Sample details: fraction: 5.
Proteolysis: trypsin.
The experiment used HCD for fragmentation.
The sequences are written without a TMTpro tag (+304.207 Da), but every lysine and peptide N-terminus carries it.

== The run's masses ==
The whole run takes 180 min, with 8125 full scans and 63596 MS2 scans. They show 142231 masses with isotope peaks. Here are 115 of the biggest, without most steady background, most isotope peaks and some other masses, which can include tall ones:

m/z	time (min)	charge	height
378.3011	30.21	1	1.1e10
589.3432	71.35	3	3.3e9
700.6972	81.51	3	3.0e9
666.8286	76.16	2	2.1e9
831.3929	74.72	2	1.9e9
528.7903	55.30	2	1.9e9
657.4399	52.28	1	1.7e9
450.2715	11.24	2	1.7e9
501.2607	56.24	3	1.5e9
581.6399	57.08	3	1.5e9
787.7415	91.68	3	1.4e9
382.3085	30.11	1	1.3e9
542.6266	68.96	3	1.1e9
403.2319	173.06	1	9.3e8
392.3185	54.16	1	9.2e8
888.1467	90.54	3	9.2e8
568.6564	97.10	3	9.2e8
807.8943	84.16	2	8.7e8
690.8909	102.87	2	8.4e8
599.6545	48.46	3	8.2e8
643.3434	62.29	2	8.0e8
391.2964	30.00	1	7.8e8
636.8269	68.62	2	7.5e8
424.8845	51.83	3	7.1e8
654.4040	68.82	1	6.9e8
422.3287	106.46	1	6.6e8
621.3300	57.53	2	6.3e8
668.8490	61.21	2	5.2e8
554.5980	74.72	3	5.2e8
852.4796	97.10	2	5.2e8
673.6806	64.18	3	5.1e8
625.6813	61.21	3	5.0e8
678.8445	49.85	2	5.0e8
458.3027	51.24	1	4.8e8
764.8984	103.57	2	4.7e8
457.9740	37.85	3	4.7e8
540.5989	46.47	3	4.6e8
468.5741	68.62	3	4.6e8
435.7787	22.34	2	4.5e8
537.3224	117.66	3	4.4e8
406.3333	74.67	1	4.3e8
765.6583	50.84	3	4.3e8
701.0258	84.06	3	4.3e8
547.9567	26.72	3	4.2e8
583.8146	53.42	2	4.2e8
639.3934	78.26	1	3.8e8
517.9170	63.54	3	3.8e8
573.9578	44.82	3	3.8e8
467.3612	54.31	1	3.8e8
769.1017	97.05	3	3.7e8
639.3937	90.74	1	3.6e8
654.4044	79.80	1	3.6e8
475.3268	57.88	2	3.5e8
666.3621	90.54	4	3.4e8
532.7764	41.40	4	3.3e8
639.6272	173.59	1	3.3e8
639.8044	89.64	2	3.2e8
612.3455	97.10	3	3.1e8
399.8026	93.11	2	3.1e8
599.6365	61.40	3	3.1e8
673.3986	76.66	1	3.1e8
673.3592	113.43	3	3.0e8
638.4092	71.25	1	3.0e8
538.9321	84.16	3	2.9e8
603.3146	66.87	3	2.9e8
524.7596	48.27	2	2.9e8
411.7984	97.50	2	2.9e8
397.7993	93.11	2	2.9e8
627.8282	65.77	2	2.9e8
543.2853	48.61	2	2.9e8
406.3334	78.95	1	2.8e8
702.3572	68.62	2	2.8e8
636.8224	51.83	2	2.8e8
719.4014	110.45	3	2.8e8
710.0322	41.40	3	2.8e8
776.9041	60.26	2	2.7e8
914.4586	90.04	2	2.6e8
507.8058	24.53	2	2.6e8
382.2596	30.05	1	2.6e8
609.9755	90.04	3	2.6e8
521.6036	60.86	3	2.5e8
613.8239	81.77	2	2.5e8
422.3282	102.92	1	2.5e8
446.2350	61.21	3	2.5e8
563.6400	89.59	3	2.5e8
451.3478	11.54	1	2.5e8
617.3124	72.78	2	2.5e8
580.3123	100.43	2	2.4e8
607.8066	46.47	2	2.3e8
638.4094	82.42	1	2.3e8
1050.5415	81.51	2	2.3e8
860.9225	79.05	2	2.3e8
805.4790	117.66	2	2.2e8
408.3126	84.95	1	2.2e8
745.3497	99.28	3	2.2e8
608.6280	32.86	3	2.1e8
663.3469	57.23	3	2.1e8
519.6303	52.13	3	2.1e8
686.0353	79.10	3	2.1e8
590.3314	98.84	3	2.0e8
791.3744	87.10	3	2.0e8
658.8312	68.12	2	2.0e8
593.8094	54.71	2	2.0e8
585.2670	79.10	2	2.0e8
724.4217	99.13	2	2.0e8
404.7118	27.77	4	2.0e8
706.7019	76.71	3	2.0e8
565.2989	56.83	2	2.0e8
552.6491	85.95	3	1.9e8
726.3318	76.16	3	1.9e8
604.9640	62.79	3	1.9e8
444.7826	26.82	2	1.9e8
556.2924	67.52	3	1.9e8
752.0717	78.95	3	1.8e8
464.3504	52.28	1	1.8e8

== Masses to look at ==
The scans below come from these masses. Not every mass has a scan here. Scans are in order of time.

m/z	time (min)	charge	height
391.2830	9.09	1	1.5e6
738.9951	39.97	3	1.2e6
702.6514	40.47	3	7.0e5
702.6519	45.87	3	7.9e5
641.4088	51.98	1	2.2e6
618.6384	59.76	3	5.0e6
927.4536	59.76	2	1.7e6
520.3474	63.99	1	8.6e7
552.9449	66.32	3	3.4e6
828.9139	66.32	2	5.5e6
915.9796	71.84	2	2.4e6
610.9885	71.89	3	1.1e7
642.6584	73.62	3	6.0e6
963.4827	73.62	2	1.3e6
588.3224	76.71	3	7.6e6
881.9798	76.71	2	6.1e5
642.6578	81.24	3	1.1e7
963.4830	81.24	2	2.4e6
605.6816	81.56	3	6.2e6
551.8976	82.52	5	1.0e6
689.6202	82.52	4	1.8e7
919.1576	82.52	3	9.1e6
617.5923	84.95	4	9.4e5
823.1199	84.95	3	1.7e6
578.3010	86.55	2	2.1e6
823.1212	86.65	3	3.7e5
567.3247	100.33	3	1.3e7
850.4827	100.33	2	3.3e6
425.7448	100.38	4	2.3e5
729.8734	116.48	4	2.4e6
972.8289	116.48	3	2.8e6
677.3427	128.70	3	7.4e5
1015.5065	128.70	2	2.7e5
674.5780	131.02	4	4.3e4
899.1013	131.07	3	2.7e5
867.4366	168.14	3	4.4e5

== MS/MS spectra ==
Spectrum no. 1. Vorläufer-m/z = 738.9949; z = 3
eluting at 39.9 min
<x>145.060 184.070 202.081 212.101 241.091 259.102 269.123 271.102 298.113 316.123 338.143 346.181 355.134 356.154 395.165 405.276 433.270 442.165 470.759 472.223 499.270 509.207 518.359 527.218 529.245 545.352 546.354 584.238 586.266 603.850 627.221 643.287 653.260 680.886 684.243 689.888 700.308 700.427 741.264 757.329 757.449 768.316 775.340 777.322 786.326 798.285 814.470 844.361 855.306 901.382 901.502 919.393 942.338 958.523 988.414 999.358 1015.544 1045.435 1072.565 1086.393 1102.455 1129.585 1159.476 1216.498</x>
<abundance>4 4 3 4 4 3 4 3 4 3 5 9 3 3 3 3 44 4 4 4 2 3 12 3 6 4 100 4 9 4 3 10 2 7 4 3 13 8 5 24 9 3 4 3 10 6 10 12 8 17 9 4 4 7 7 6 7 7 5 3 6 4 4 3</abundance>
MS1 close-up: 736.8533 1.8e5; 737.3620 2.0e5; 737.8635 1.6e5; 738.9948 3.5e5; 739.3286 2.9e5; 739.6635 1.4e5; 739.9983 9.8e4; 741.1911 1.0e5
Candidates, best first: {"QIPGGGSGGGGSGSGGGGGGS(+79.97)GGGR": 0.98}
Fragment assignments: 346.18 = y4; 627.22 = y7; 684.24 = y8; 741.26 = y9; 798.29 = y10; 855.31 = y11; 942.34 = y12; 999.36 = y13; 1086.39 = y14; 433.27 = b1; 546.35 = b2; 700.43 = b4; 757.45 = b5; 814.47 = b6; 901.50 = b7; 958.52 = b8; 1015.54 = b9; 1072.57 = b10; 1129.59 = b11; 472.22 = y6-H3PO4; 529.25 = y7-H3PO4; 586.27 = y8-H3PO4; 643.29 = y9-H3PO4; 700.31 = y10-H3PO4; 757.33 = y11-H3PO4; 844.36 = y12-H3PO4; 901.38 = y13-H3PO4; 988.41 = y14-H3PO4; 1045.44 = y15-H3PO4; 1102.46 = y16-H3PO4; 1159.48 = y17-H3PO4; 1216.50 = y18-H3PO4; 786.33 = y23-H3PO4++; 405.28 = a1; 518.36 = a2; 145.06 = internal-GS; 184.07 = internal-GGS-H2O; 202.08 = internal-GGS; 212.10 = internal-PGG; 259.10 = internal-GGGS; 269.12 = internal-PGGG; 356.15 = internal-PGGGS

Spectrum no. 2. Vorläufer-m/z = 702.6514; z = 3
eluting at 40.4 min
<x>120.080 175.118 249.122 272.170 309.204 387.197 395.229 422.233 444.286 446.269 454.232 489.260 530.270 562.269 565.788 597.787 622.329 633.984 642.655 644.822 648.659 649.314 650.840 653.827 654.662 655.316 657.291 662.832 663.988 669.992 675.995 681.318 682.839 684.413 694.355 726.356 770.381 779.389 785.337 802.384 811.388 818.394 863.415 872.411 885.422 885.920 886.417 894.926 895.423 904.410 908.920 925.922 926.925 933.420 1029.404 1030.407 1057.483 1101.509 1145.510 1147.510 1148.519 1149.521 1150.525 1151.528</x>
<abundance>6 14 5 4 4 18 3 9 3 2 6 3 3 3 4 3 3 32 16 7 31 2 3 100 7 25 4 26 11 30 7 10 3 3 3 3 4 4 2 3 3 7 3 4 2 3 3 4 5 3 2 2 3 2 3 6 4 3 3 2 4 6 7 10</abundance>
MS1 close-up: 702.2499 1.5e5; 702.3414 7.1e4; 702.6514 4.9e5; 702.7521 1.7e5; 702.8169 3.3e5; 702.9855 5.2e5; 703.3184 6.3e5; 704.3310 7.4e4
Candidates, best first: {"RPSM(+15.99)DSEALGSTS(+79.97)PDR": 0.80}
Fragment assignments: 175.12 = y1; 387.20 = y3; 454.23 = b5++; 562.27 = b7++; 597.79 = b8++; 682.84 = b10++; 726.36 = b11++; 1101.51 = y11-H3PO4; 811.39 = b13-H3PO4++; 669.99 = prec-H3PO4+++; 681.32 = prec-CH4SO+++

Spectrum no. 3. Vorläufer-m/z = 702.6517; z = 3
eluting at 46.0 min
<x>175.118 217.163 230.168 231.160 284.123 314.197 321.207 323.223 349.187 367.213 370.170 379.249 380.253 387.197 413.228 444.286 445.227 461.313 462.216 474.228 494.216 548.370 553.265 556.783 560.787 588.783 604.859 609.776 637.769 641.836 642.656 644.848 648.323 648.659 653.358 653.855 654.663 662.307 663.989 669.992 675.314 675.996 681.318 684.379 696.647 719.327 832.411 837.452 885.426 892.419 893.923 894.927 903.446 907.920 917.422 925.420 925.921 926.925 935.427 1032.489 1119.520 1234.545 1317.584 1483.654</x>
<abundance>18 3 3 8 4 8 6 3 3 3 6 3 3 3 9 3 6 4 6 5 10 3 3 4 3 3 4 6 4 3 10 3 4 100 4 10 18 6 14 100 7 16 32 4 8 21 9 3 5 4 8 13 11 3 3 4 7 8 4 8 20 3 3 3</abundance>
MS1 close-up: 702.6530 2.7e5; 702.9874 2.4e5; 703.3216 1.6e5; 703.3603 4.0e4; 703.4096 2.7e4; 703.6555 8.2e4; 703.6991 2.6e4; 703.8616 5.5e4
Candidates, best first: {"RPS(+79.97)M(+15.99)DSEALGSTSPDR": 0.98}
Fragment assignments: 175.12 = y1; 387.20 = y3; 474.23 = y4; 662.31 = y6; 719.33 = y7; 832.41 = y8; 903.45 = y9; 1032.49 = y10; 1119.52 = y11; 1234.55 = y12; 461.31 = b1; 231.16 = b1++; 494.22 = b5++; 637.77 = b8++; 370.17 = y3-NH3; 1317.58 = y13-CH4SO; 314.20 = b3-H3PO4++; 445.23 = b5-H3PO4++; 553.27 = b7-H3PO4++; 588.78 = b8-H3PO4++; 917.42 = b15-H3PO4++; 669.99 = prec-H3PO4+++; 681.32 = prec-CH4SO+++; 696.65 = prec-H2O+++

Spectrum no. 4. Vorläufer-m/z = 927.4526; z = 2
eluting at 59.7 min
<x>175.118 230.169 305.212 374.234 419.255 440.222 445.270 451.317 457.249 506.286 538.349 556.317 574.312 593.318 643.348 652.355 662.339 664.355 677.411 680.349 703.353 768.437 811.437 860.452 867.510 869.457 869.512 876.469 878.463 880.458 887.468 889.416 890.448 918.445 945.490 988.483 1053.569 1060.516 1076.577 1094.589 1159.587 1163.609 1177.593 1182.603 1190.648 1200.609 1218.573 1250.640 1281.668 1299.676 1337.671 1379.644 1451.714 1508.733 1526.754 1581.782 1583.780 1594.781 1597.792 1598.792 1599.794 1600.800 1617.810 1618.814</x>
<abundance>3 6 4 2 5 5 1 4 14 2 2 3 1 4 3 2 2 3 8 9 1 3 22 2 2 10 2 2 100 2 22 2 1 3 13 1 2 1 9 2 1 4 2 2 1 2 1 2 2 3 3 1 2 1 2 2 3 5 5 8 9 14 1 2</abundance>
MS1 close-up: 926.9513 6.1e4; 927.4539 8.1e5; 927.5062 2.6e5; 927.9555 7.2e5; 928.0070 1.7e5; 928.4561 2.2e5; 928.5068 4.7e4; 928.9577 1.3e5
Candidates, best first: {"NSSSPVS(+79.97)PASVPGQR": 0.99}
Fragment assignments: 175.12 = y1; 457.25 = y4; 556.32 = y5; 643.35 = y6; 811.44 = y8; 419.26 = b1; 506.29 = b2; 593.32 = b3; 680.35 = b4; 876.47 = b6; 440.22 = y4-NH3; 880.46 = y9-H3PO4; 1076.58 = y11-H3PO4; 1163.61 = y12-H3PO4; 1250.64 = y13-H3PO4; 1337.67 = y14-H3PO4; 662.34 = b4-H2O; 945.49 = b7-H3PO4; 1200.61 = b10-H3PO4; 1299.68 = b11-H3PO4; 1379.64 = b11-H2O; 652.36 = a4; 878.46 = prec-H3PO4++; 918.45 = prec-H2O++; 305.21 = whole tag

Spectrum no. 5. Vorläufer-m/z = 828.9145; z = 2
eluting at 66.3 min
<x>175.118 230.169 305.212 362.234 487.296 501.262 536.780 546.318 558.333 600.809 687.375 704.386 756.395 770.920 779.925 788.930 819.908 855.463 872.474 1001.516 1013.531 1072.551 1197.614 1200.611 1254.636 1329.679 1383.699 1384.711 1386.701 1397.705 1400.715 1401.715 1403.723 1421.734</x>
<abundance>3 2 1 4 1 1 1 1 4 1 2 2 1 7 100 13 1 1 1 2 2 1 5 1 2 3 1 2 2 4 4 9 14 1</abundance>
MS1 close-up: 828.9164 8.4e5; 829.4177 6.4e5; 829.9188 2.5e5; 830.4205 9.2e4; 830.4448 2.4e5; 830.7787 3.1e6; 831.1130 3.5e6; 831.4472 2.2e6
Candidates, best first: {"GPSGTVS(+79.97)EAQLAR": 0.98}
Fragment assignments: 175.12 = y1; 487.30 = y4; 558.33 = y5; 687.38 = y6; 362.23 = b1; 546.32 = b3; 704.39 = b5; 756.40 = y7-H3PO4; 855.46 = y8-H3PO4; 1013.53 = y10-H3PO4; 1197.61 = y12-H3PO4; 872.47 = b7-H3PO4; 1001.52 = b8-H3PO4; 1072.55 = b9-H3PO4; 1200.61 = b10-H3PO4; 779.93 = prec-H3PO4++; 819.91 = prec-H2O++; 305.21 = whole tag

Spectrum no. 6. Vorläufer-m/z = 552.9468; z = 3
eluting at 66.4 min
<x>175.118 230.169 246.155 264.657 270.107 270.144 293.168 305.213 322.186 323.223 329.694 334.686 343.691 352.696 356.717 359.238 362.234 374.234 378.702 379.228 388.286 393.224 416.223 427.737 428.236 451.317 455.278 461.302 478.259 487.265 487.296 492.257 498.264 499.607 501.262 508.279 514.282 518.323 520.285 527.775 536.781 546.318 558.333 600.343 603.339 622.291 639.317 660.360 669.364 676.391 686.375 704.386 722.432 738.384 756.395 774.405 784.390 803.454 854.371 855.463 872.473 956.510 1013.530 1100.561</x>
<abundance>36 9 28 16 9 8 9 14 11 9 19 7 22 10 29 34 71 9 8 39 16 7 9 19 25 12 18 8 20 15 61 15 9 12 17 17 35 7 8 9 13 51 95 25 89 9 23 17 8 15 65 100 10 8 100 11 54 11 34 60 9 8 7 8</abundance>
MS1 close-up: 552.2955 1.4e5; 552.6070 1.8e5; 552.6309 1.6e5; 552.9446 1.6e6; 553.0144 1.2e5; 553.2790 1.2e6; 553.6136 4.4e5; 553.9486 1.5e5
Same neutral mass as scan 5, at another charge and at about the same time. The peaks in common include that scan's b1, b3, b5, y1, y4 and y5.
Candidates, best first: {"GPSGTVS(+79.97)EAQLAR": 0.99}
Fragment assignments: 175.12 = y1; 246.16 = y2; 359.24 = y3; 487.30 = y4; 558.33 = y5; 854.37 = y7; 362.23 = b1; 546.32 = b3; 603.34 = b4; 704.39 = b5; 803.45 = b6; 669.36 = y6-H2O; 756.40 = y7-H3PO4; 378.70 = y7-H3PO4++; 855.46 = y8-H3PO4; 428.24 = y8-H3PO4++; 956.51 = y9-H3PO4; 1013.53 = y10-H3PO4; 1100.56 = y11-H3PO4; 686.38 = b5-H2O; 872.47 = b7-H3PO4; 518.32 = a3; 676.39 = a5; 520.29 = prec-H3PO4+++; 305.21 = whole tag

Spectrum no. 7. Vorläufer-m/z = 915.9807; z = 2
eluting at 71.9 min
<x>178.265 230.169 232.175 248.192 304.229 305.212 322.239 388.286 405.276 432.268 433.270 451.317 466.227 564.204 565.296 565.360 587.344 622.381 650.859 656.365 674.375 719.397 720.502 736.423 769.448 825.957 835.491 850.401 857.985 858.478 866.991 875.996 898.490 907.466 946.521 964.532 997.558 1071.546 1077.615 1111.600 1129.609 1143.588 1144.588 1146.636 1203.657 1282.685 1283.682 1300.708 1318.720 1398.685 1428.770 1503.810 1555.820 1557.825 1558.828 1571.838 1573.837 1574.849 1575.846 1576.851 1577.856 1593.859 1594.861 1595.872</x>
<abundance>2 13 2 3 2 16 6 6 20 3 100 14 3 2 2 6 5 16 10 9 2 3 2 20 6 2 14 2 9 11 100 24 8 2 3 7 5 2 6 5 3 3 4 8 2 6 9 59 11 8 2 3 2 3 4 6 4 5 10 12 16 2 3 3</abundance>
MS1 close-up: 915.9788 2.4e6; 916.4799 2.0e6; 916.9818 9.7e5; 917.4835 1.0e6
Candidates, best first: {"QPGS(+79.97)LEVNGNK": 0.98}
Fragment assignments: 451.32 = y1; 565.36 = y2; 622.38 = y3; 736.42 = y4; 835.49 = y5; 964.53 = y6; 1077.62 = y7; 1398.69 = y10; 433.27 = b1; 587.34 = b3; 719.40 = y4-NH3; 946.52 = y6-H2O; 1146.64 = y8-H3PO4; 1203.66 = y9-H3PO4; 1300.71 = y10-H3PO4; 650.86 = y10-H3PO4++; 656.37 = b4-H3PO4; 769.45 = b5-H3PO4; 850.40 = b5-NH3; 898.49 = b6-H3PO4; 997.56 = b7-H3PO4; 1111.60 = b8-H3PO4; 405.28 = a1; 866.99 = prec-H3PO4++; 907.47 = prec-NH3++; 564.20 = internal-PGS(+79.97)LE; 305.21 = whole tag

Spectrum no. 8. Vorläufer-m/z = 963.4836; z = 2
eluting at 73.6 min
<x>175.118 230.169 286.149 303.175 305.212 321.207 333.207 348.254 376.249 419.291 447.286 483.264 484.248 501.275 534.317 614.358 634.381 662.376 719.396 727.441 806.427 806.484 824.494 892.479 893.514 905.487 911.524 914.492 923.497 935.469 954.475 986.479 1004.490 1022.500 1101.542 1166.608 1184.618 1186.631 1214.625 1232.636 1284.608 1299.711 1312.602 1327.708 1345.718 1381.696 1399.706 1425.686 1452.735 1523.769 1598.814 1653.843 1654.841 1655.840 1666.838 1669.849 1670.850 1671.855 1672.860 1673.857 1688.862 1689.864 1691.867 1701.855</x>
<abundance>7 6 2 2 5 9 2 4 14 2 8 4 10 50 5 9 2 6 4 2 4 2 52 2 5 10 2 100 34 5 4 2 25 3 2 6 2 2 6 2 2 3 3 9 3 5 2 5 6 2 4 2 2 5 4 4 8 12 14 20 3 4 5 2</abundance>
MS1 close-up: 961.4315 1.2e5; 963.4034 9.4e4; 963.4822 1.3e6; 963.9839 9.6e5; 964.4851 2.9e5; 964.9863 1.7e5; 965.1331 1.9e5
Candidates, best first: {"AASQGSES(+79.97)PLLPTQR": 0.99}
Fragment assignments: 175.12 = y1; 303.18 = y2; 501.28 = y4; 614.36 = y5; 727.44 = y6; 824.49 = y7; 376.25 = b1; 447.29 = b2; 534.32 = b3; 662.38 = b4; 719.40 = b5; 806.43 = b6; 935.47 = b7; 1312.60 = b10; 1425.69 = b11; 286.15 = y2-NH3; 483.26 = y4-H2O; 484.25 = y4-NH3; 806.48 = y7-H2O; 893.51 = y8-H3PO4; 1166.61 = y11-H3PO4; 1381.70 = y13-H3PO4; 1452.74 = y14-H3PO4; 1004.49 = b8-H3PO4; 1101.54 = b9-H3PO4; 1214.63 = b10-H3PO4; 1327.71 = b11-H3PO4; 348.25 = a1; 419.29 = a2; 634.38 = a4; 1284.61 = a10; 914.49 = prec-H3PO4++; 954.48 = prec-H2O++; 305.21 = whole tag

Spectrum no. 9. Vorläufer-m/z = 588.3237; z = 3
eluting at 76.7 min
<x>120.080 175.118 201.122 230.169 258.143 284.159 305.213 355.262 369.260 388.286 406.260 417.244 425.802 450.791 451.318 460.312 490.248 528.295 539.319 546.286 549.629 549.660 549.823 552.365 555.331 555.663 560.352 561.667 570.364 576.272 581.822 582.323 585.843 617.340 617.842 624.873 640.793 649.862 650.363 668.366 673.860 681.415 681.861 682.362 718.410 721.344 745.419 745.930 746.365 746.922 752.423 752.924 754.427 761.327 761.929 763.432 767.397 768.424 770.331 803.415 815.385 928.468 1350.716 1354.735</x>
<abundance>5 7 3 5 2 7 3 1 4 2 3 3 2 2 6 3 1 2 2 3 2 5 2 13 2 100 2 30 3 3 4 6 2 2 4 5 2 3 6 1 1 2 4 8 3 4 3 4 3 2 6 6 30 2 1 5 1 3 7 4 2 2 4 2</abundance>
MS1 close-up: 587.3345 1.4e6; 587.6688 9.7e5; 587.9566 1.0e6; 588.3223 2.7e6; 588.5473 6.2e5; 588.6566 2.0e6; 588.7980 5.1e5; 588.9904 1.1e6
Candidates, best first: {"KLS(+79.97)AEELER": 0.95}
Fragment assignments: 175.12 = y1; 417.24 = y3; 546.29 = y4; 746.37 = y6; 369.26 = b1++; 425.80 = b2++; 673.86 = b6++; 815.39 = y7-H3PO4; 928.47 = y8-H3PO4; 460.31 = b3-H3PO4++; 560.35 = b5-H3PO4++; 624.87 = b6-H3PO4++; 681.42 = b7-H3PO4++; 745.93 = b8-H3PO4++; 555.66 = prec-H3PO4+++; 582.32 = prec-H2O+++; 305.21 = whole tag

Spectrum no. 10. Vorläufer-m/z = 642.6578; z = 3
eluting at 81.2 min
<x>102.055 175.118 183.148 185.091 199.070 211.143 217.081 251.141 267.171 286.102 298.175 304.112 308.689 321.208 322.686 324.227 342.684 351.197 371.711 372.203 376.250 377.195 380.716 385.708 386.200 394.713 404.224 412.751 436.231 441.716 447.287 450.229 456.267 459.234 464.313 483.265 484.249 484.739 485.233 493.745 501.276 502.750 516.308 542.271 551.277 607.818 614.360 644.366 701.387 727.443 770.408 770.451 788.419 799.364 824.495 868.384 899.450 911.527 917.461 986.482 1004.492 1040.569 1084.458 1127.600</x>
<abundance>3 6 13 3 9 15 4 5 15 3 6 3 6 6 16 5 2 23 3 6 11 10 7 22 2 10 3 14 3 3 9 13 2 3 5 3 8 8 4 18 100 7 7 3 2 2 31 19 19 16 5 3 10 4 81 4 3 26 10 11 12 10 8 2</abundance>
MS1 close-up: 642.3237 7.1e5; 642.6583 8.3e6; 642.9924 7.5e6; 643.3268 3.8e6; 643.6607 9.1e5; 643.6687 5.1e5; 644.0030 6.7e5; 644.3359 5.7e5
The same neutral mass as scan 8, at another charge, but 8 min later. A modification may sit on another residue here, which would move the fragments between the two sites. Shared peaks include that scan's b1, b2, y1, y4, y5, y6 and y7.
Candidates, best first: {"AAS(+79.97)QGSESPLLPTQR": 0.99}
Fragment assignments: 175.12 = y1; 404.22 = y3; 501.28 = y4; 251.14 = y4++; 614.36 = y5; 727.44 = y6; 824.50 = y7; 412.75 = y7++; 911.53 = y8; 456.27 = y8++; 1040.57 = y9; 1127.60 = y10; 376.25 = b1; 447.29 = b2; 799.36 = b5; 483.27 = y4-H2O; 484.25 = y4-NH3; 516.31 = b3-H3PO4; 644.37 = b4-H3PO4; 701.39 = b5-H3PO4; 788.42 = b6-H3PO4; 868.38 = b6-H2O; 917.46 = b7-H3PO4; 1004.49 = b8-H3PO4; 1084.46 = b8-H2O; 183.15 = internal-PL-CO; 185.09 = internal-SP; 199.07 = internal-SE-H2O; 211.14 = internal-PL; 217.08 = internal-SE; 286.10 = internal-SES-H2O; 298.18 = internal-SPL; 304.11 = internal-SES; 324.23 = internal-PLL; 102.06 = imm E

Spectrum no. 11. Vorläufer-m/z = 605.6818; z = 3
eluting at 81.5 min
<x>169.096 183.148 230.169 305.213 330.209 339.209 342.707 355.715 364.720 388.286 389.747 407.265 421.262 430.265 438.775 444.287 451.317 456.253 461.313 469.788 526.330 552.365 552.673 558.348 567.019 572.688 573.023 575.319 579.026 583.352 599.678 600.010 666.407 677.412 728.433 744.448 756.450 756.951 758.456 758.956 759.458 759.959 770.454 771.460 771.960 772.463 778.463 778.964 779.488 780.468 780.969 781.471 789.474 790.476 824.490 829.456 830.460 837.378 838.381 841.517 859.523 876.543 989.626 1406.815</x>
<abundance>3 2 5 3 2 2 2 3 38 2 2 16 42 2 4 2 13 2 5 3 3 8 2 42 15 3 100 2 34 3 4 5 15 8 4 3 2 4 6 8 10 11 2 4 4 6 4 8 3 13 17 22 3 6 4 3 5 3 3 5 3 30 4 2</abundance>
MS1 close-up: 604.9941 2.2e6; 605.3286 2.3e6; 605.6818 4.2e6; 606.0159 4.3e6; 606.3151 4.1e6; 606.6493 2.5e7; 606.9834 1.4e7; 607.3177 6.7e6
Candidates, best first: {"RPTS(+79.97)LPLNTK": 0.98}
Fragment assignments: 451.32 = y1; 552.37 = y2; 666.41 = y3; 779.49 = y4; 876.54 = y5; 438.78 = y5++; 989.63 = y6; 461.31 = b1; 330.21 = b3++; 575.32 = b7++; 859.52 = y5-NH3; 430.27 = y5-NH3++; 728.43 = b4-H3PO4; 364.72 = b4-H3PO4++; 841.52 = b5-H3PO4; 421.26 = b5-H3PO4++; 469.79 = b6-H3PO4++; 526.33 = b7-H3PO4++; 583.35 = b8-H3PO4++; 573.02 = prec-H3PO4+++; 599.68 = prec-H2O+++; 600.01 = prec-NH3+++; 305.21 = whole tag

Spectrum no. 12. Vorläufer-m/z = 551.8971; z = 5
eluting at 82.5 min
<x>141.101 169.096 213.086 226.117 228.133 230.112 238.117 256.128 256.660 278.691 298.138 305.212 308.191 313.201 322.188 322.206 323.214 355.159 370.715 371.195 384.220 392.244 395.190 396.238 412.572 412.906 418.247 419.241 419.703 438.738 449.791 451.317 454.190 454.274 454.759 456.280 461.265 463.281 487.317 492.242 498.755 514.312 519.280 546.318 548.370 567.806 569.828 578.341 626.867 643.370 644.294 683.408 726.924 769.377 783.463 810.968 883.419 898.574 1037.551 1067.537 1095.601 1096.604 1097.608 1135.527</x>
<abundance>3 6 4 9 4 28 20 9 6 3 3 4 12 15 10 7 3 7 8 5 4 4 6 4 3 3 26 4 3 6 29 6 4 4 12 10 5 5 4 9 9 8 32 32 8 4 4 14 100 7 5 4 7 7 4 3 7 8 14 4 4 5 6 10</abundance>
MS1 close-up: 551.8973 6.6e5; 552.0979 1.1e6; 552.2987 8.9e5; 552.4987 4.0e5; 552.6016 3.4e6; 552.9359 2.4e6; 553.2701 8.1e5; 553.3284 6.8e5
Candidates, best first: {"SAT(+79.97)PPPAEPASLPQEPPKPR": 0.99}
Fragment assignments: 898.57 = y5; 449.79 = y5++; 514.31 = y6++; 578.34 = y7++; 626.87 = y8++; 418.25 = y8+++; 683.41 = y9++; 726.92 = y10++; 810.97 = y12++; 392.24 = b1; 463.28 = b2; 644.29 = b3; 1135.53 = b8; 569.83 = y7-NH3++; 546.32 = b3-H3PO4; 643.37 = b4-H3PO4; 1037.55 = b8-H3PO4; 141.10 = internal-PA-CO; 169.10 = internal-PA; 226.12 = internal-PQ; 238.12 = internal-PAS-H2O; 256.13 = internal-PAS; 298.14 = internal-PAE; 355.16 = internal-PQE; 395.19 = internal-PPAE; 492.24 = internal-PPPAE; 305.21 = whole tag

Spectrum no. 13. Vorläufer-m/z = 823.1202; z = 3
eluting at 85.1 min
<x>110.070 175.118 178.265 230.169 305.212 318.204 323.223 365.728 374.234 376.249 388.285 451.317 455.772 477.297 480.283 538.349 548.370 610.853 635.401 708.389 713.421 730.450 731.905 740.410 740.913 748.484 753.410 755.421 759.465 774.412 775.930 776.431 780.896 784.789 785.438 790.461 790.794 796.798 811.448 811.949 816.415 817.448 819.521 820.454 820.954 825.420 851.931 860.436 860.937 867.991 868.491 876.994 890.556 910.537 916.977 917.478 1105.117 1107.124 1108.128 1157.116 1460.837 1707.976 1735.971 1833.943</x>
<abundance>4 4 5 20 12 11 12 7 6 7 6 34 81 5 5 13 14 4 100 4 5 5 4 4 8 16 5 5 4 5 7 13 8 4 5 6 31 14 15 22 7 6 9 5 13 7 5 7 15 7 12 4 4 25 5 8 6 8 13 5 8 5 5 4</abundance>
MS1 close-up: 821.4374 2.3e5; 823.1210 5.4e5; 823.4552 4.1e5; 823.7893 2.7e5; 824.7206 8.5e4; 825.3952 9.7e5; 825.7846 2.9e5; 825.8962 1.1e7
Candidates, best first: {"ATPRPT(+79.97)PVNSATAALPSK": 0.99}
Fragment assignments: 451.32 = y1; 538.35 = y2; 635.40 = y3; 318.20 = y3++; 748.48 = y4; 819.52 = y5; 890.56 = y6; 376.25 = b1; 477.30 = b2; 730.45 = b4; 365.73 = b4++; 860.44 = b14++; 916.98 = b15++; 860.94 = y14-NH3++; 713.42 = b4-NH3; 910.54 = b6-H3PO4; 455.77 = b6-H3PO4++; 610.85 = b9-H3PO4++; 740.41 = b12-H3PO4++; 775.93 = b13-H3PO4++; 811.45 = b14-H3PO4++; 851.93 = b14-NH3++; 867.99 = b15-H3PO4++; 790.46 = prec-H3PO4+++; 817.45 = prec-NH3+++; 305.21 = whole tag; 776.43 = b13-H3PO4++ 13C; 811.95 = b14-H3PO4++ 13C; 868.49 = b15-H3PO4++ 13C; 917.48 = b15++ 13C

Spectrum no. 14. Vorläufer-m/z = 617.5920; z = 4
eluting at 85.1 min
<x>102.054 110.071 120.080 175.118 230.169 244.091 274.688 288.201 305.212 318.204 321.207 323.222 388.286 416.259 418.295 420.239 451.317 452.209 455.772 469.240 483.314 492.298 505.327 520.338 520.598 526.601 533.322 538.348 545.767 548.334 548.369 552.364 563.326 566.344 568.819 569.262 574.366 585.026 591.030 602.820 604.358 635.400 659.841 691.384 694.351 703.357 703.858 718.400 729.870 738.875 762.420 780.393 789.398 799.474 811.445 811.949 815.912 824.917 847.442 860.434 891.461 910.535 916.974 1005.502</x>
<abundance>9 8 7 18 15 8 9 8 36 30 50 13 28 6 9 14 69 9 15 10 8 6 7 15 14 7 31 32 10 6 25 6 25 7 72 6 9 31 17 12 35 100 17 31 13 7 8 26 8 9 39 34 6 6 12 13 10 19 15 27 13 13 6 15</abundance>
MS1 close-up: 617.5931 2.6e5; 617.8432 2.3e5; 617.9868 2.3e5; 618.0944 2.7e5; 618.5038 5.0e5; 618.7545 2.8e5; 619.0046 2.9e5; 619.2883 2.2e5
Same neutral mass as scan 13, in a different charge state and at about the same time. Shared peaks include that scan's b14++, b15++, y1, y2, y3 and y3++.
Candidates, best first: {"ATPRPT(+79.97)PVNSATAALPSK": 0.50, "AT(+79.97)PRPTPVNSATAALPSK": 0.45}
These differ only in where the modification sits.
Fragment assignments (first sequence): 451.32 = y1; 538.35 = y2; 635.40 = y3; 318.20 = y3++; 602.82 = b8++; 659.84 = b9++; 703.36 = b10++; 738.88 = b11++; 789.40 = b12++; 824.92 = b13++; 860.43 = b14++; 916.97 = b15++; 520.34 = y2-H2O; 910.54 = b6-H3PO4; 455.77 = b6-H3PO4++; 694.35 = b10-H2O++; 729.87 = b11-H2O++; 780.39 = b12-H2O++; 815.91 = b13-H2O++; 811.45 = b14-H3PO4++; 469.24 = internal-PVNSA; 305.21 = whole tag; 703.86 = b10++ 13C; 811.95 = b14-H3PO4++ 13C

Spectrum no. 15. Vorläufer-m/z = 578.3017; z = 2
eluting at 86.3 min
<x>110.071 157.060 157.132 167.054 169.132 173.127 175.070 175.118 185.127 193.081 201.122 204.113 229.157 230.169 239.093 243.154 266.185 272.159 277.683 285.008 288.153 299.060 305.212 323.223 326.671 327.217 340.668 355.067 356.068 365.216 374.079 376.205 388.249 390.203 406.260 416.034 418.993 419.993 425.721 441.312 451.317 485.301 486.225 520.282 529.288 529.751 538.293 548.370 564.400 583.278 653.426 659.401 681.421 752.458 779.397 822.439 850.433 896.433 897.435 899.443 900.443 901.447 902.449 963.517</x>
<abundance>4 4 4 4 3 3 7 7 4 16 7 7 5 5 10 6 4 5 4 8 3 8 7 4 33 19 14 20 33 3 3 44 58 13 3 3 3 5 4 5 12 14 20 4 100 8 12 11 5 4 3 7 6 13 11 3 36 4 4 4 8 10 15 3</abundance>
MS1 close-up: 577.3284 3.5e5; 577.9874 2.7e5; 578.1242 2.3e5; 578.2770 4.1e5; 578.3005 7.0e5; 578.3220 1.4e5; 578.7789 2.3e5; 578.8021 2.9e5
Candidates, best first: {"T(+79.97)PPVALSS": 0.99}
Fragment assignments: 193.08 = y2; 486.23 = b1; 583.28 = b2; 779.40 = b4; 850.43 = b5; 963.52 = b6; 175.07 = y2-H2O; 288.15 = y3-H2O; 485.30 = b2-H3PO4; 681.42 = b4-H3PO4; 752.46 = b5-H3PO4; 822.44 = a5; 305.21 = whole tag

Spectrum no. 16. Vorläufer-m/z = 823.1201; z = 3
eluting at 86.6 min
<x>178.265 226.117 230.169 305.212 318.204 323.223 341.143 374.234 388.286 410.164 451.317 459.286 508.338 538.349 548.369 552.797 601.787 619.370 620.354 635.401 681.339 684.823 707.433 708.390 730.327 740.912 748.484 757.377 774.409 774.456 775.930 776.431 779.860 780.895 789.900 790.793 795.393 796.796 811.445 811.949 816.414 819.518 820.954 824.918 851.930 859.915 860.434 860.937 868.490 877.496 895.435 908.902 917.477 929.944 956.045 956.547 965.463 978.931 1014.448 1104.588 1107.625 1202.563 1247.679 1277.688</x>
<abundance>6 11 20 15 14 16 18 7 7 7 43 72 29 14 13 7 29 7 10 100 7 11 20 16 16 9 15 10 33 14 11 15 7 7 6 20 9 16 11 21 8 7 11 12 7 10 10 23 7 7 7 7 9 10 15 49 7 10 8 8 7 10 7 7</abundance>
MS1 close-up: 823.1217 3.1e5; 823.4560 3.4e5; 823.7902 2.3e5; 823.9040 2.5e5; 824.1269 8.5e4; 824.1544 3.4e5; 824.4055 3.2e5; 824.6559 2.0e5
Same precursor as scan 13, but 2 min later. A modification may sit on another residue here, which would move the fragments between the two sites. Shared peaks include that scan's b14++, y1, y2, y3, y3++, y4 and y5.
Candidates, best first: {"AT(+79.97)PRPTPVNSATAALPSK": 0.85}
Fragment assignments: 451.32 = y1; 538.35 = y2; 635.40 = y3; 318.20 = y3++; 748.48 = y4; 819.52 = y5; 956.05 = y16++; 824.92 = b13++; 860.43 = b14++; 820.95 = y14-NH3++; 459.29 = b2-H3PO4; 775.93 = b13-H3PO4++; 811.45 = b14-H3PO4++; 851.93 = b14-NH3++; 305.21 = whole tag; 776.43 = b13-H3PO4++ 13C

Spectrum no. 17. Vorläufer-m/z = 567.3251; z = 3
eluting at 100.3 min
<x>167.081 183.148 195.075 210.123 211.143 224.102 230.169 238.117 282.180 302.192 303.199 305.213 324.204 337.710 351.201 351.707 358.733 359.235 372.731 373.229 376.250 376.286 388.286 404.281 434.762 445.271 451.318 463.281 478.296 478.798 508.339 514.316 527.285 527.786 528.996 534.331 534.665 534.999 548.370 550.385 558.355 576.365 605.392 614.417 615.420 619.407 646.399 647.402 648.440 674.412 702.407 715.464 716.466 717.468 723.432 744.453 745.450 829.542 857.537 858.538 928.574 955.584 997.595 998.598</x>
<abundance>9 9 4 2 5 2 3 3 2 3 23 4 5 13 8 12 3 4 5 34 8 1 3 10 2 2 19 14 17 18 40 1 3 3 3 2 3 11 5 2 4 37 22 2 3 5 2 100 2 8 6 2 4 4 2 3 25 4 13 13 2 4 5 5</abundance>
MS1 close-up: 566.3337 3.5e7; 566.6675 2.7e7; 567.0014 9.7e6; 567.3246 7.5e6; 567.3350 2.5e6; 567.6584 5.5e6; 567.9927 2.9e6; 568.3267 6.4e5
Candidates, best first: {"ASLAPLAS(+79.97)PGK": 0.99}
Fragment assignments: 451.32 = y1; 508.34 = y2; 605.39 = y3; 303.20 = y3++; 527.29 = y7++; 376.25 = b1; 463.28 = b2; 576.37 = b3; 647.40 = b4; 744.45 = b5; 857.54 = b6; 928.57 = b7; 674.41 = y4-H3PO4; 337.71 = y4-H3PO4++; 745.45 = y5-H3PO4; 373.23 = y5-H3PO4++; 858.54 = y6-H3PO4; 955.58 = y7-H3PO4; 478.30 = y7-H3PO4++; 445.27 = b2-H2O; 558.36 = b3-H2O; 997.60 = b8-H3PO4; 548.37 = a3; 619.41 = a4; 829.54 = a6; 534.67 = prec-H3PO4+++; 183.15 = internal-PL-CO; 211.14 = internal-PL; 282.18 = internal-LAP; 305.21 = whole tag; 478.80 = y7-H3PO4++ 13C; 527.79 = y7++ 13C; 998.60 = b8-H3PO4 13C

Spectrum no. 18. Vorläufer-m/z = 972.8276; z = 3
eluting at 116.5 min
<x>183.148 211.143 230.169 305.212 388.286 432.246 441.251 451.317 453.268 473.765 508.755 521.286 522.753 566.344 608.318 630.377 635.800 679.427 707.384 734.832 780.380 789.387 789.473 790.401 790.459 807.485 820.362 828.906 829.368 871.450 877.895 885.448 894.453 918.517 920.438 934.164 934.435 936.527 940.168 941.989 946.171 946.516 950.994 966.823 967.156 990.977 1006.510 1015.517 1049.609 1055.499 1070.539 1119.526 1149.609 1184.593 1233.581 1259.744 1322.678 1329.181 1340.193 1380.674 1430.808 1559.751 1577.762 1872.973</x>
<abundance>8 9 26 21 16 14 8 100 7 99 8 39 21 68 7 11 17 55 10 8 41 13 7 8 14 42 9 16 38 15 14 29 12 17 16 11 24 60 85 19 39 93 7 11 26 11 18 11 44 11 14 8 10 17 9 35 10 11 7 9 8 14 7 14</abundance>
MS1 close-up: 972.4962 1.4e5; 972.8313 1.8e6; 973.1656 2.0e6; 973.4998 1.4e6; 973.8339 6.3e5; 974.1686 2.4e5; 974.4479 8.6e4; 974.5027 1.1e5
Candidates, best first: {"TDSVRT(+79.97)PESEGNPLLEQLDK": 0.99}
Fragment assignments: 451.32 = y1; 566.34 = y2; 679.43 = y3; 807.49 = y4; 936.53 = y5; 1049.61 = y6; 1259.74 = y8; 630.38 = y8++; 1430.81 = y10; 1872.97 = y14; 521.29 = b2; 608.32 = b3; 707.38 = b4; 432.25 = b5++; 522.75 = b6++; 635.80 = b8++; 829.37 = b12++; 877.90 = b13++; 934.44 = b14++; 990.98 = b15++; 1055.50 = b16++; 1119.53 = b17++; 1233.58 = b19++; 789.47 = y4-H2O; 790.46 = y4-NH3; 918.52 = y5-H2O; 1149.61 = y18-H3PO4++; 946.52 = b6-H3PO4; 473.77 = b6-H3PO4++; 734.83 = b10-H2O++; 1559.75 = b12-H3PO4; 780.38 = b12-H3PO4++; 820.36 = b12-H2O++; 828.91 = b13-H3PO4++; 885.45 = b14-H3PO4++; 941.99 = b15-H3PO4++; 1006.51 = b16-H3PO4++; 1070.54 = b17-H3PO4++; 1184.59 = b19-H3PO4++; 940.17 = prec-H3PO4+++; 966.82 = prec-H2O+++; 967.16 = prec-NH3+++; 183.15 = internal-PL-CO; 211.14 = internal-PL; 453.27 = internal-PLLE; 305.21 = whole tag

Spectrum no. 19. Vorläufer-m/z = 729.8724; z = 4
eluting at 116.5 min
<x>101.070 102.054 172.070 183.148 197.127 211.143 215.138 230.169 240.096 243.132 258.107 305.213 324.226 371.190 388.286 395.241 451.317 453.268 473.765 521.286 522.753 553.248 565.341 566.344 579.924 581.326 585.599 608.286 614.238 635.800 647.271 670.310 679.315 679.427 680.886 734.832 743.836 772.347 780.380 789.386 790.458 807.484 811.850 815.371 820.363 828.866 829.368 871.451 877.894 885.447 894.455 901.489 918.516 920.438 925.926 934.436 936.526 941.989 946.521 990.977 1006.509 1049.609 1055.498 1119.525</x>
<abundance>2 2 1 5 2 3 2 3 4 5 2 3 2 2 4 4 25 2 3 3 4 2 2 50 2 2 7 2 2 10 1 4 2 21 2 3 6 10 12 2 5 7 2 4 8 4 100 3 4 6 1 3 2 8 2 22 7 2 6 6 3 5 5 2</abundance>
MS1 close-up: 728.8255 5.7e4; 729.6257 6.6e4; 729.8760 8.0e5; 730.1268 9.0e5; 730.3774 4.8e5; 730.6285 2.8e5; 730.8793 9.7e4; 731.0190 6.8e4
The same neutral mass as scan 18, in a different charge state and at about the same time. Recurring here: scan 18's b16++, b17++, y1, y2, y3, y4, y5 and y6.
Candidates, best first: {"TDSVRT(+79.97)PESEGNPLLEQLDK": 0.65, "TDS(+79.97)VRTPESEGNPLLEQLDK": 0.30}
These differ only in where the modification sits.
Fragment assignments (first sequence): 451.32 = y1; 566.34 = y2; 679.43 = y3; 807.48 = y4; 936.53 = y5; 1049.61 = y6; 521.29 = b2; 522.75 = b6++; 635.80 = b8++; 679.32 = b9++; 743.84 = b10++; 772.35 = b11++; 829.37 = b12++; 877.89 = b13++; 934.44 = b14++; 990.98 = b15++; 1055.50 = b16++; 1119.53 = b17++; 790.46 = y4-NH3; 395.24 = y4-H2O++; 918.52 = y5-H2O; 946.52 = b6-H3PO4; 473.77 = b6-H3PO4++; 670.31 = b9-H2O++; 734.83 = b10-H2O++; 780.38 = b12-H3PO4++; 820.36 = b12-H2O++; 885.45 = b14-H3PO4++; 925.93 = b14-NH3++; 941.99 = b15-H3PO4++; 1006.51 = b16-H3PO4++; 172.07 = internal-GN; 183.15 = internal-PL-CO; 211.14 = internal-PL; 215.14 = internal-LE-CO; 240.10 = internal-EQ-H2O; 243.13 = internal-LE; 258.11 = internal-EQ; 324.23 = internal-PLL; 371.19 = internal-LEQ; 453.27 = internal-PLLE; 581.33 = internal-PLLEQ; 614.24 = internal-PESEGN; 101.07 = imm Q; 102.05 = imm E; 305.21 = whole tag

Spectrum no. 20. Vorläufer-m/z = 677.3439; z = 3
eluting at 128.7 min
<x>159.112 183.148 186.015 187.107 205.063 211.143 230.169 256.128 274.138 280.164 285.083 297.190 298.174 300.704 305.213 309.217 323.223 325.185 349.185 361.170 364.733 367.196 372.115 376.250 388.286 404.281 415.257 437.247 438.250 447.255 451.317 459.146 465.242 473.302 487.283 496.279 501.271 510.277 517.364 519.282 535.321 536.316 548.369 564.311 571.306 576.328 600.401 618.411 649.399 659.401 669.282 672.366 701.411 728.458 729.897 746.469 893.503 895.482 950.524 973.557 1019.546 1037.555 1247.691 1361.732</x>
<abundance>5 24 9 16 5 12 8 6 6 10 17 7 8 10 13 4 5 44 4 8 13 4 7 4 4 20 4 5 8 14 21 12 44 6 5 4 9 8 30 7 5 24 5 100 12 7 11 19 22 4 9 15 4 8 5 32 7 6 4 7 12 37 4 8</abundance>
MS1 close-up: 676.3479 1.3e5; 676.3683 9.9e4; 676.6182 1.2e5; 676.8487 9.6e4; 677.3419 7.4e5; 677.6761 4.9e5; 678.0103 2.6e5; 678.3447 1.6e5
Candidates, best first: {"VLTQM(+15.99)GSPLNPISSVS(+79.97)": 0.95}
Fragment assignments: 186.02 = y1; 285.08 = y2; 372.12 = y3; 459.15 = y4; 669.28 = y6; 404.28 = b1; 517.36 = b2; 618.41 = b3; 746.47 = b4; 893.50 = b5; 950.52 = b6; 1037.56 = b7; 1247.69 = b9; 1361.73 = b10; 187.11 = y2-H3PO4; 274.14 = y3-H3PO4; 361.17 = y4-H3PO4; 571.31 = y6-H3PO4; 895.48 = y9-H3PO4; 600.40 = b3-H2O; 728.46 = b4-H2O; 973.56 = b7-CH4SO; 1019.55 = b7-H2O; 280.16 = internal-SPL-H2O; 298.17 = internal-SPL; 325.19 = internal-PLN; 535.32 = internal-PLNPI; 305.21 = whole tag

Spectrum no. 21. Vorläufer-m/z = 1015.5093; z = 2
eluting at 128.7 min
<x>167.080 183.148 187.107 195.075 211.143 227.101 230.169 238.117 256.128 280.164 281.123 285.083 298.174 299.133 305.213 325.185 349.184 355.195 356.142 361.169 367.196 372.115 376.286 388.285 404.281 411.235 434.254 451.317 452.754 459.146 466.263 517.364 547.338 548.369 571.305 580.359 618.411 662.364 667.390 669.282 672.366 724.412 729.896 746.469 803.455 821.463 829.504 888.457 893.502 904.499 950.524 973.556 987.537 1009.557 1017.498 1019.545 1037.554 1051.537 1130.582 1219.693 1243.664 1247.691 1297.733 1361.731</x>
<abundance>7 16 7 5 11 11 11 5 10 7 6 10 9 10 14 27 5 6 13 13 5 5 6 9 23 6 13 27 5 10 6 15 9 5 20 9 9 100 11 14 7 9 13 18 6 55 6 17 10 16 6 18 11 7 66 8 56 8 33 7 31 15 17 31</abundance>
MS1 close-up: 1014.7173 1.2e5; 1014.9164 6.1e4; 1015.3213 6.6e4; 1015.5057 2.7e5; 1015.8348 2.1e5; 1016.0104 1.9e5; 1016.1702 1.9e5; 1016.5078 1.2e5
Candidates, best first: {"VLTQM(+15.99)GSPLNPISSVS(+79.97)": 0.40, "VLTQM(+15.99)GSPLNPISS(+79.97)VS": 0.40, "VLTQM(+15.99)GSPLNPIS(+79.97)SVS": 0.15}
These differ only in where the modification sits.
Fragment assignments (first sequence): 285.08 = y2; 372.12 = y3; 459.15 = y4; 669.28 = y6; 404.28 = b1; 517.36 = b2; 618.41 = b3; 746.47 = b4; 893.50 = b5; 950.52 = b6; 1037.55 = b7; 1247.69 = b9; 1361.73 = b10; 187.11 = y2-H3PO4; 361.17 = y4-H3PO4; 571.31 = y6-H3PO4; 829.50 = b5-CH4SO; 973.56 = b7-CH4SO; 1019.55 = b7-H2O; 1297.73 = b10-CH4SO; 376.29 = a1; 1009.56 = a7; 1219.69 = a9; 280.16 = internal-SPL-H2O; 298.17 = internal-SPL; 325.19 = internal-PLN; 355.20 = internal-GSPL; 305.21 = whole tag

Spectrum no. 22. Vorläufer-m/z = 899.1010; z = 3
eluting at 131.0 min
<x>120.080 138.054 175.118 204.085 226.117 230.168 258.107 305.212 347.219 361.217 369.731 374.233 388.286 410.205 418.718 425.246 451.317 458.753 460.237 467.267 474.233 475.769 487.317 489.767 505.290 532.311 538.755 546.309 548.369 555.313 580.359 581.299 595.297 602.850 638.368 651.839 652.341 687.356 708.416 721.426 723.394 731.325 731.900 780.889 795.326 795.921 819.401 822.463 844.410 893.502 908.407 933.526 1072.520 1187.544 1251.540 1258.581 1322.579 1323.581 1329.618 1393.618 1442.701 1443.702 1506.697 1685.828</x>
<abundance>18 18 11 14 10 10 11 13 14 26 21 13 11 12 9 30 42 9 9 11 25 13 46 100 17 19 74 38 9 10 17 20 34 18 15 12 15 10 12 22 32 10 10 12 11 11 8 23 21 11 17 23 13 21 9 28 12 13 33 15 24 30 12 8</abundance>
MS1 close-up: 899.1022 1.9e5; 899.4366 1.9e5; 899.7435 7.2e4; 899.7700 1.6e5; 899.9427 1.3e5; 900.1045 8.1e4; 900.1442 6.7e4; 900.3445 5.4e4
Candidates, best first: {"S(+79.97)LPHQEILAADEVLQESEM(+15.99)R": 0.99}
Fragment assignments: 175.12 = y1; 795.33 = y6; 908.41 = y7; 1251.54 = y10; 1322.58 = y11; 1393.62 = y12; 1506.70 = y13; 819.40 = b4; 410.21 = b4++; 474.23 = b5++; 538.76 = b6++; 595.30 = b7++; 651.84 = b8++; 687.36 = b9++; 731.33 = y6-CH4SO; 844.41 = y7-CH4SO; 1072.52 = y9-CH4SO; 1187.54 = y10-CH4SO; 1258.58 = y11-CH4SO; 1329.62 = y12-CH4SO; 1442.70 = y13-CH4SO; 487.32 = b2-H3PO4; 721.43 = b4-H3PO4; 361.22 = b4-H3PO4++; 425.25 = b5-H3PO4++; 489.77 = b6-H3PO4++; 546.31 = b7-H3PO4++; 602.85 = b8-H3PO4++; 638.37 = b9-H3PO4++; 795.92 = b12-H3PO4++; 258.11 = internal-QE; 305.21 = whole tag; 652.34 = b8++ 13C; 1323.58 = y11 13C; 1443.70 = y13-CH4SO 13C

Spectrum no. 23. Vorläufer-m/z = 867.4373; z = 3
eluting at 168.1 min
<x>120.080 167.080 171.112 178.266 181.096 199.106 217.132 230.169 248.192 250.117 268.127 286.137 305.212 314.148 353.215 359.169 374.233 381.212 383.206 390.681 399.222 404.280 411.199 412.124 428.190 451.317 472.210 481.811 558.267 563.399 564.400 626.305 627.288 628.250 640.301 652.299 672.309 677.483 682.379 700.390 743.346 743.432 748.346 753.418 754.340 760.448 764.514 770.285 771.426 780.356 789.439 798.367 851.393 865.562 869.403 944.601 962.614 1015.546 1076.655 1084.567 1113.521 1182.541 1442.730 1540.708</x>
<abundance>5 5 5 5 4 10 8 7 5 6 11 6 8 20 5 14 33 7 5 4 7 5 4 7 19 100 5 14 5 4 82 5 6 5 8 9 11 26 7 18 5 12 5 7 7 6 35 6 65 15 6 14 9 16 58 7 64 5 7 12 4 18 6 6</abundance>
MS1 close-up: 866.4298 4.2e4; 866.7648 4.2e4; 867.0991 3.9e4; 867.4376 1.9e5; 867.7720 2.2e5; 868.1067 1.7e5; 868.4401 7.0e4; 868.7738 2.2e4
Candidates, best first: {"S(+79.97)PTQAPFS(+79.97)PFNPTSLIK": 0.99}
Fragment assignments: 451.32 = y1; 564.40 = y2; 677.48 = y3; 764.51 = y4; 865.56 = y5; 962.61 = y6; 481.81 = y6++; 1076.66 = y7; 472.21 = b1; 798.37 = b4; 869.40 = b5; 1113.52 = b7; 944.60 = y6-H2O; 652.30 = b3-H2O; 700.39 = b4-H3PO4; 780.36 = b4-H2O; 771.43 = b5-H3PO4; 851.39 = b5-H2O; 1015.55 = b7-H3PO4; 1182.54 = b8-H3PO4; 1540.71 = b11-H3PO4; 171.11 = internal-PT-CO; 181.10 = internal-PT-H2O; 199.11 = internal-PT; 268.13 = internal-PTS-H2O; 286.14 = internal-PTS; 359.17 = internal-PFN; 399.22 = internal-PTSL; 412.12 = internal-PFS(+79.97); 770.29 = internal-PFS(+79.97)PFN; 120.08 = imm F; 305.21 = whole tag

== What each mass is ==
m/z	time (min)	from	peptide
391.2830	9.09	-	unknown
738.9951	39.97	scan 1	QIPGGGSGGGGSGSGGGGGGS(+79.97)GGGR
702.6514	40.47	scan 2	RPSM(+15.99)DSEALGSTS(+79.97)PDR (uncertain)
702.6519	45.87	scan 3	RPS(+79.97)M(+15.99)DSEALGSTSPDR
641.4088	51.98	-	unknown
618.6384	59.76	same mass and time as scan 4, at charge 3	NSSSPVS(+79.97)PASVPGQR
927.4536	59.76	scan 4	NSSSPVS(+79.97)PASVPGQR
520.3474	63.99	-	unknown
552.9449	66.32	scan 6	GPSGTVS(+79.97)EAQLAR
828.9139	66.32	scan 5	GPSGTVS(+79.97)EAQLAR
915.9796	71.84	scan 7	QPGS(+79.97)LEVNGNK
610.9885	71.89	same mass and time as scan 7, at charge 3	QPGS(+79.97)LEVNGNK
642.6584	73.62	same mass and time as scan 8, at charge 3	AASQGSES(+79.97)PLLPTQR
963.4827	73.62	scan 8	AASQGSES(+79.97)PLLPTQR
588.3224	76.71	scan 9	KLS(+79.97)AEELER
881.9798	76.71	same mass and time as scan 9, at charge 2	KLS(+79.97)AEELER
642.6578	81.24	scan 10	AAS(+79.97)QGSESPLLPTQR
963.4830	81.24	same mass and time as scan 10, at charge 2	AAS(+79.97)QGSESPLLPTQR
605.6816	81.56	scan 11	RPTS(+79.97)LPLNTK
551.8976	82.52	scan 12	SAT(+79.97)PPPAEPASLPQEPPKPR
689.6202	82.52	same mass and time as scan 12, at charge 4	SAT(+79.97)PPPAEPASLPQEPPKPR
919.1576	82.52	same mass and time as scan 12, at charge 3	SAT(+79.97)PPPAEPASLPQEPPKPR
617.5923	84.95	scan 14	ATPRPT(+79.97)PVNSATAALPSK (site uncertain)
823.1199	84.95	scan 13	ATPRPT(+79.97)PVNSATAALPSK
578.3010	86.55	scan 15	T(+79.97)PPVALSS
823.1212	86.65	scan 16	AT(+79.97)PRPTPVNSATAALPSK
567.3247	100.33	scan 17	ASLAPLAS(+79.97)PGK
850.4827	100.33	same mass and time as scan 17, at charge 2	ASLAPLAS(+79.97)PGK
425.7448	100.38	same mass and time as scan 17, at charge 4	ASLAPLAS(+79.97)PGK
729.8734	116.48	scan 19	TDSVRT(+79.97)PESEGNPLLEQLDK (site uncertain)
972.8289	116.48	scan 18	TDSVRT(+79.97)PESEGNPLLEQLDK
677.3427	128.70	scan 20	VLTQM(+15.99)GSPLNPISSVS(+79.97)
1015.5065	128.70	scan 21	VLTQM(+15.99)GSPLNPISSVS(+79.97) (site uncertain)
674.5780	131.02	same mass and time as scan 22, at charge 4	S(+79.97)LPHQEILAADEVLQESEM(+15.99)R
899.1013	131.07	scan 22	S(+79.97)LPHQEILAADEVLQESEM(+15.99)R
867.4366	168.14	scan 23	S(+79.97)PTQAPFS(+79.97)PFNPTSLIK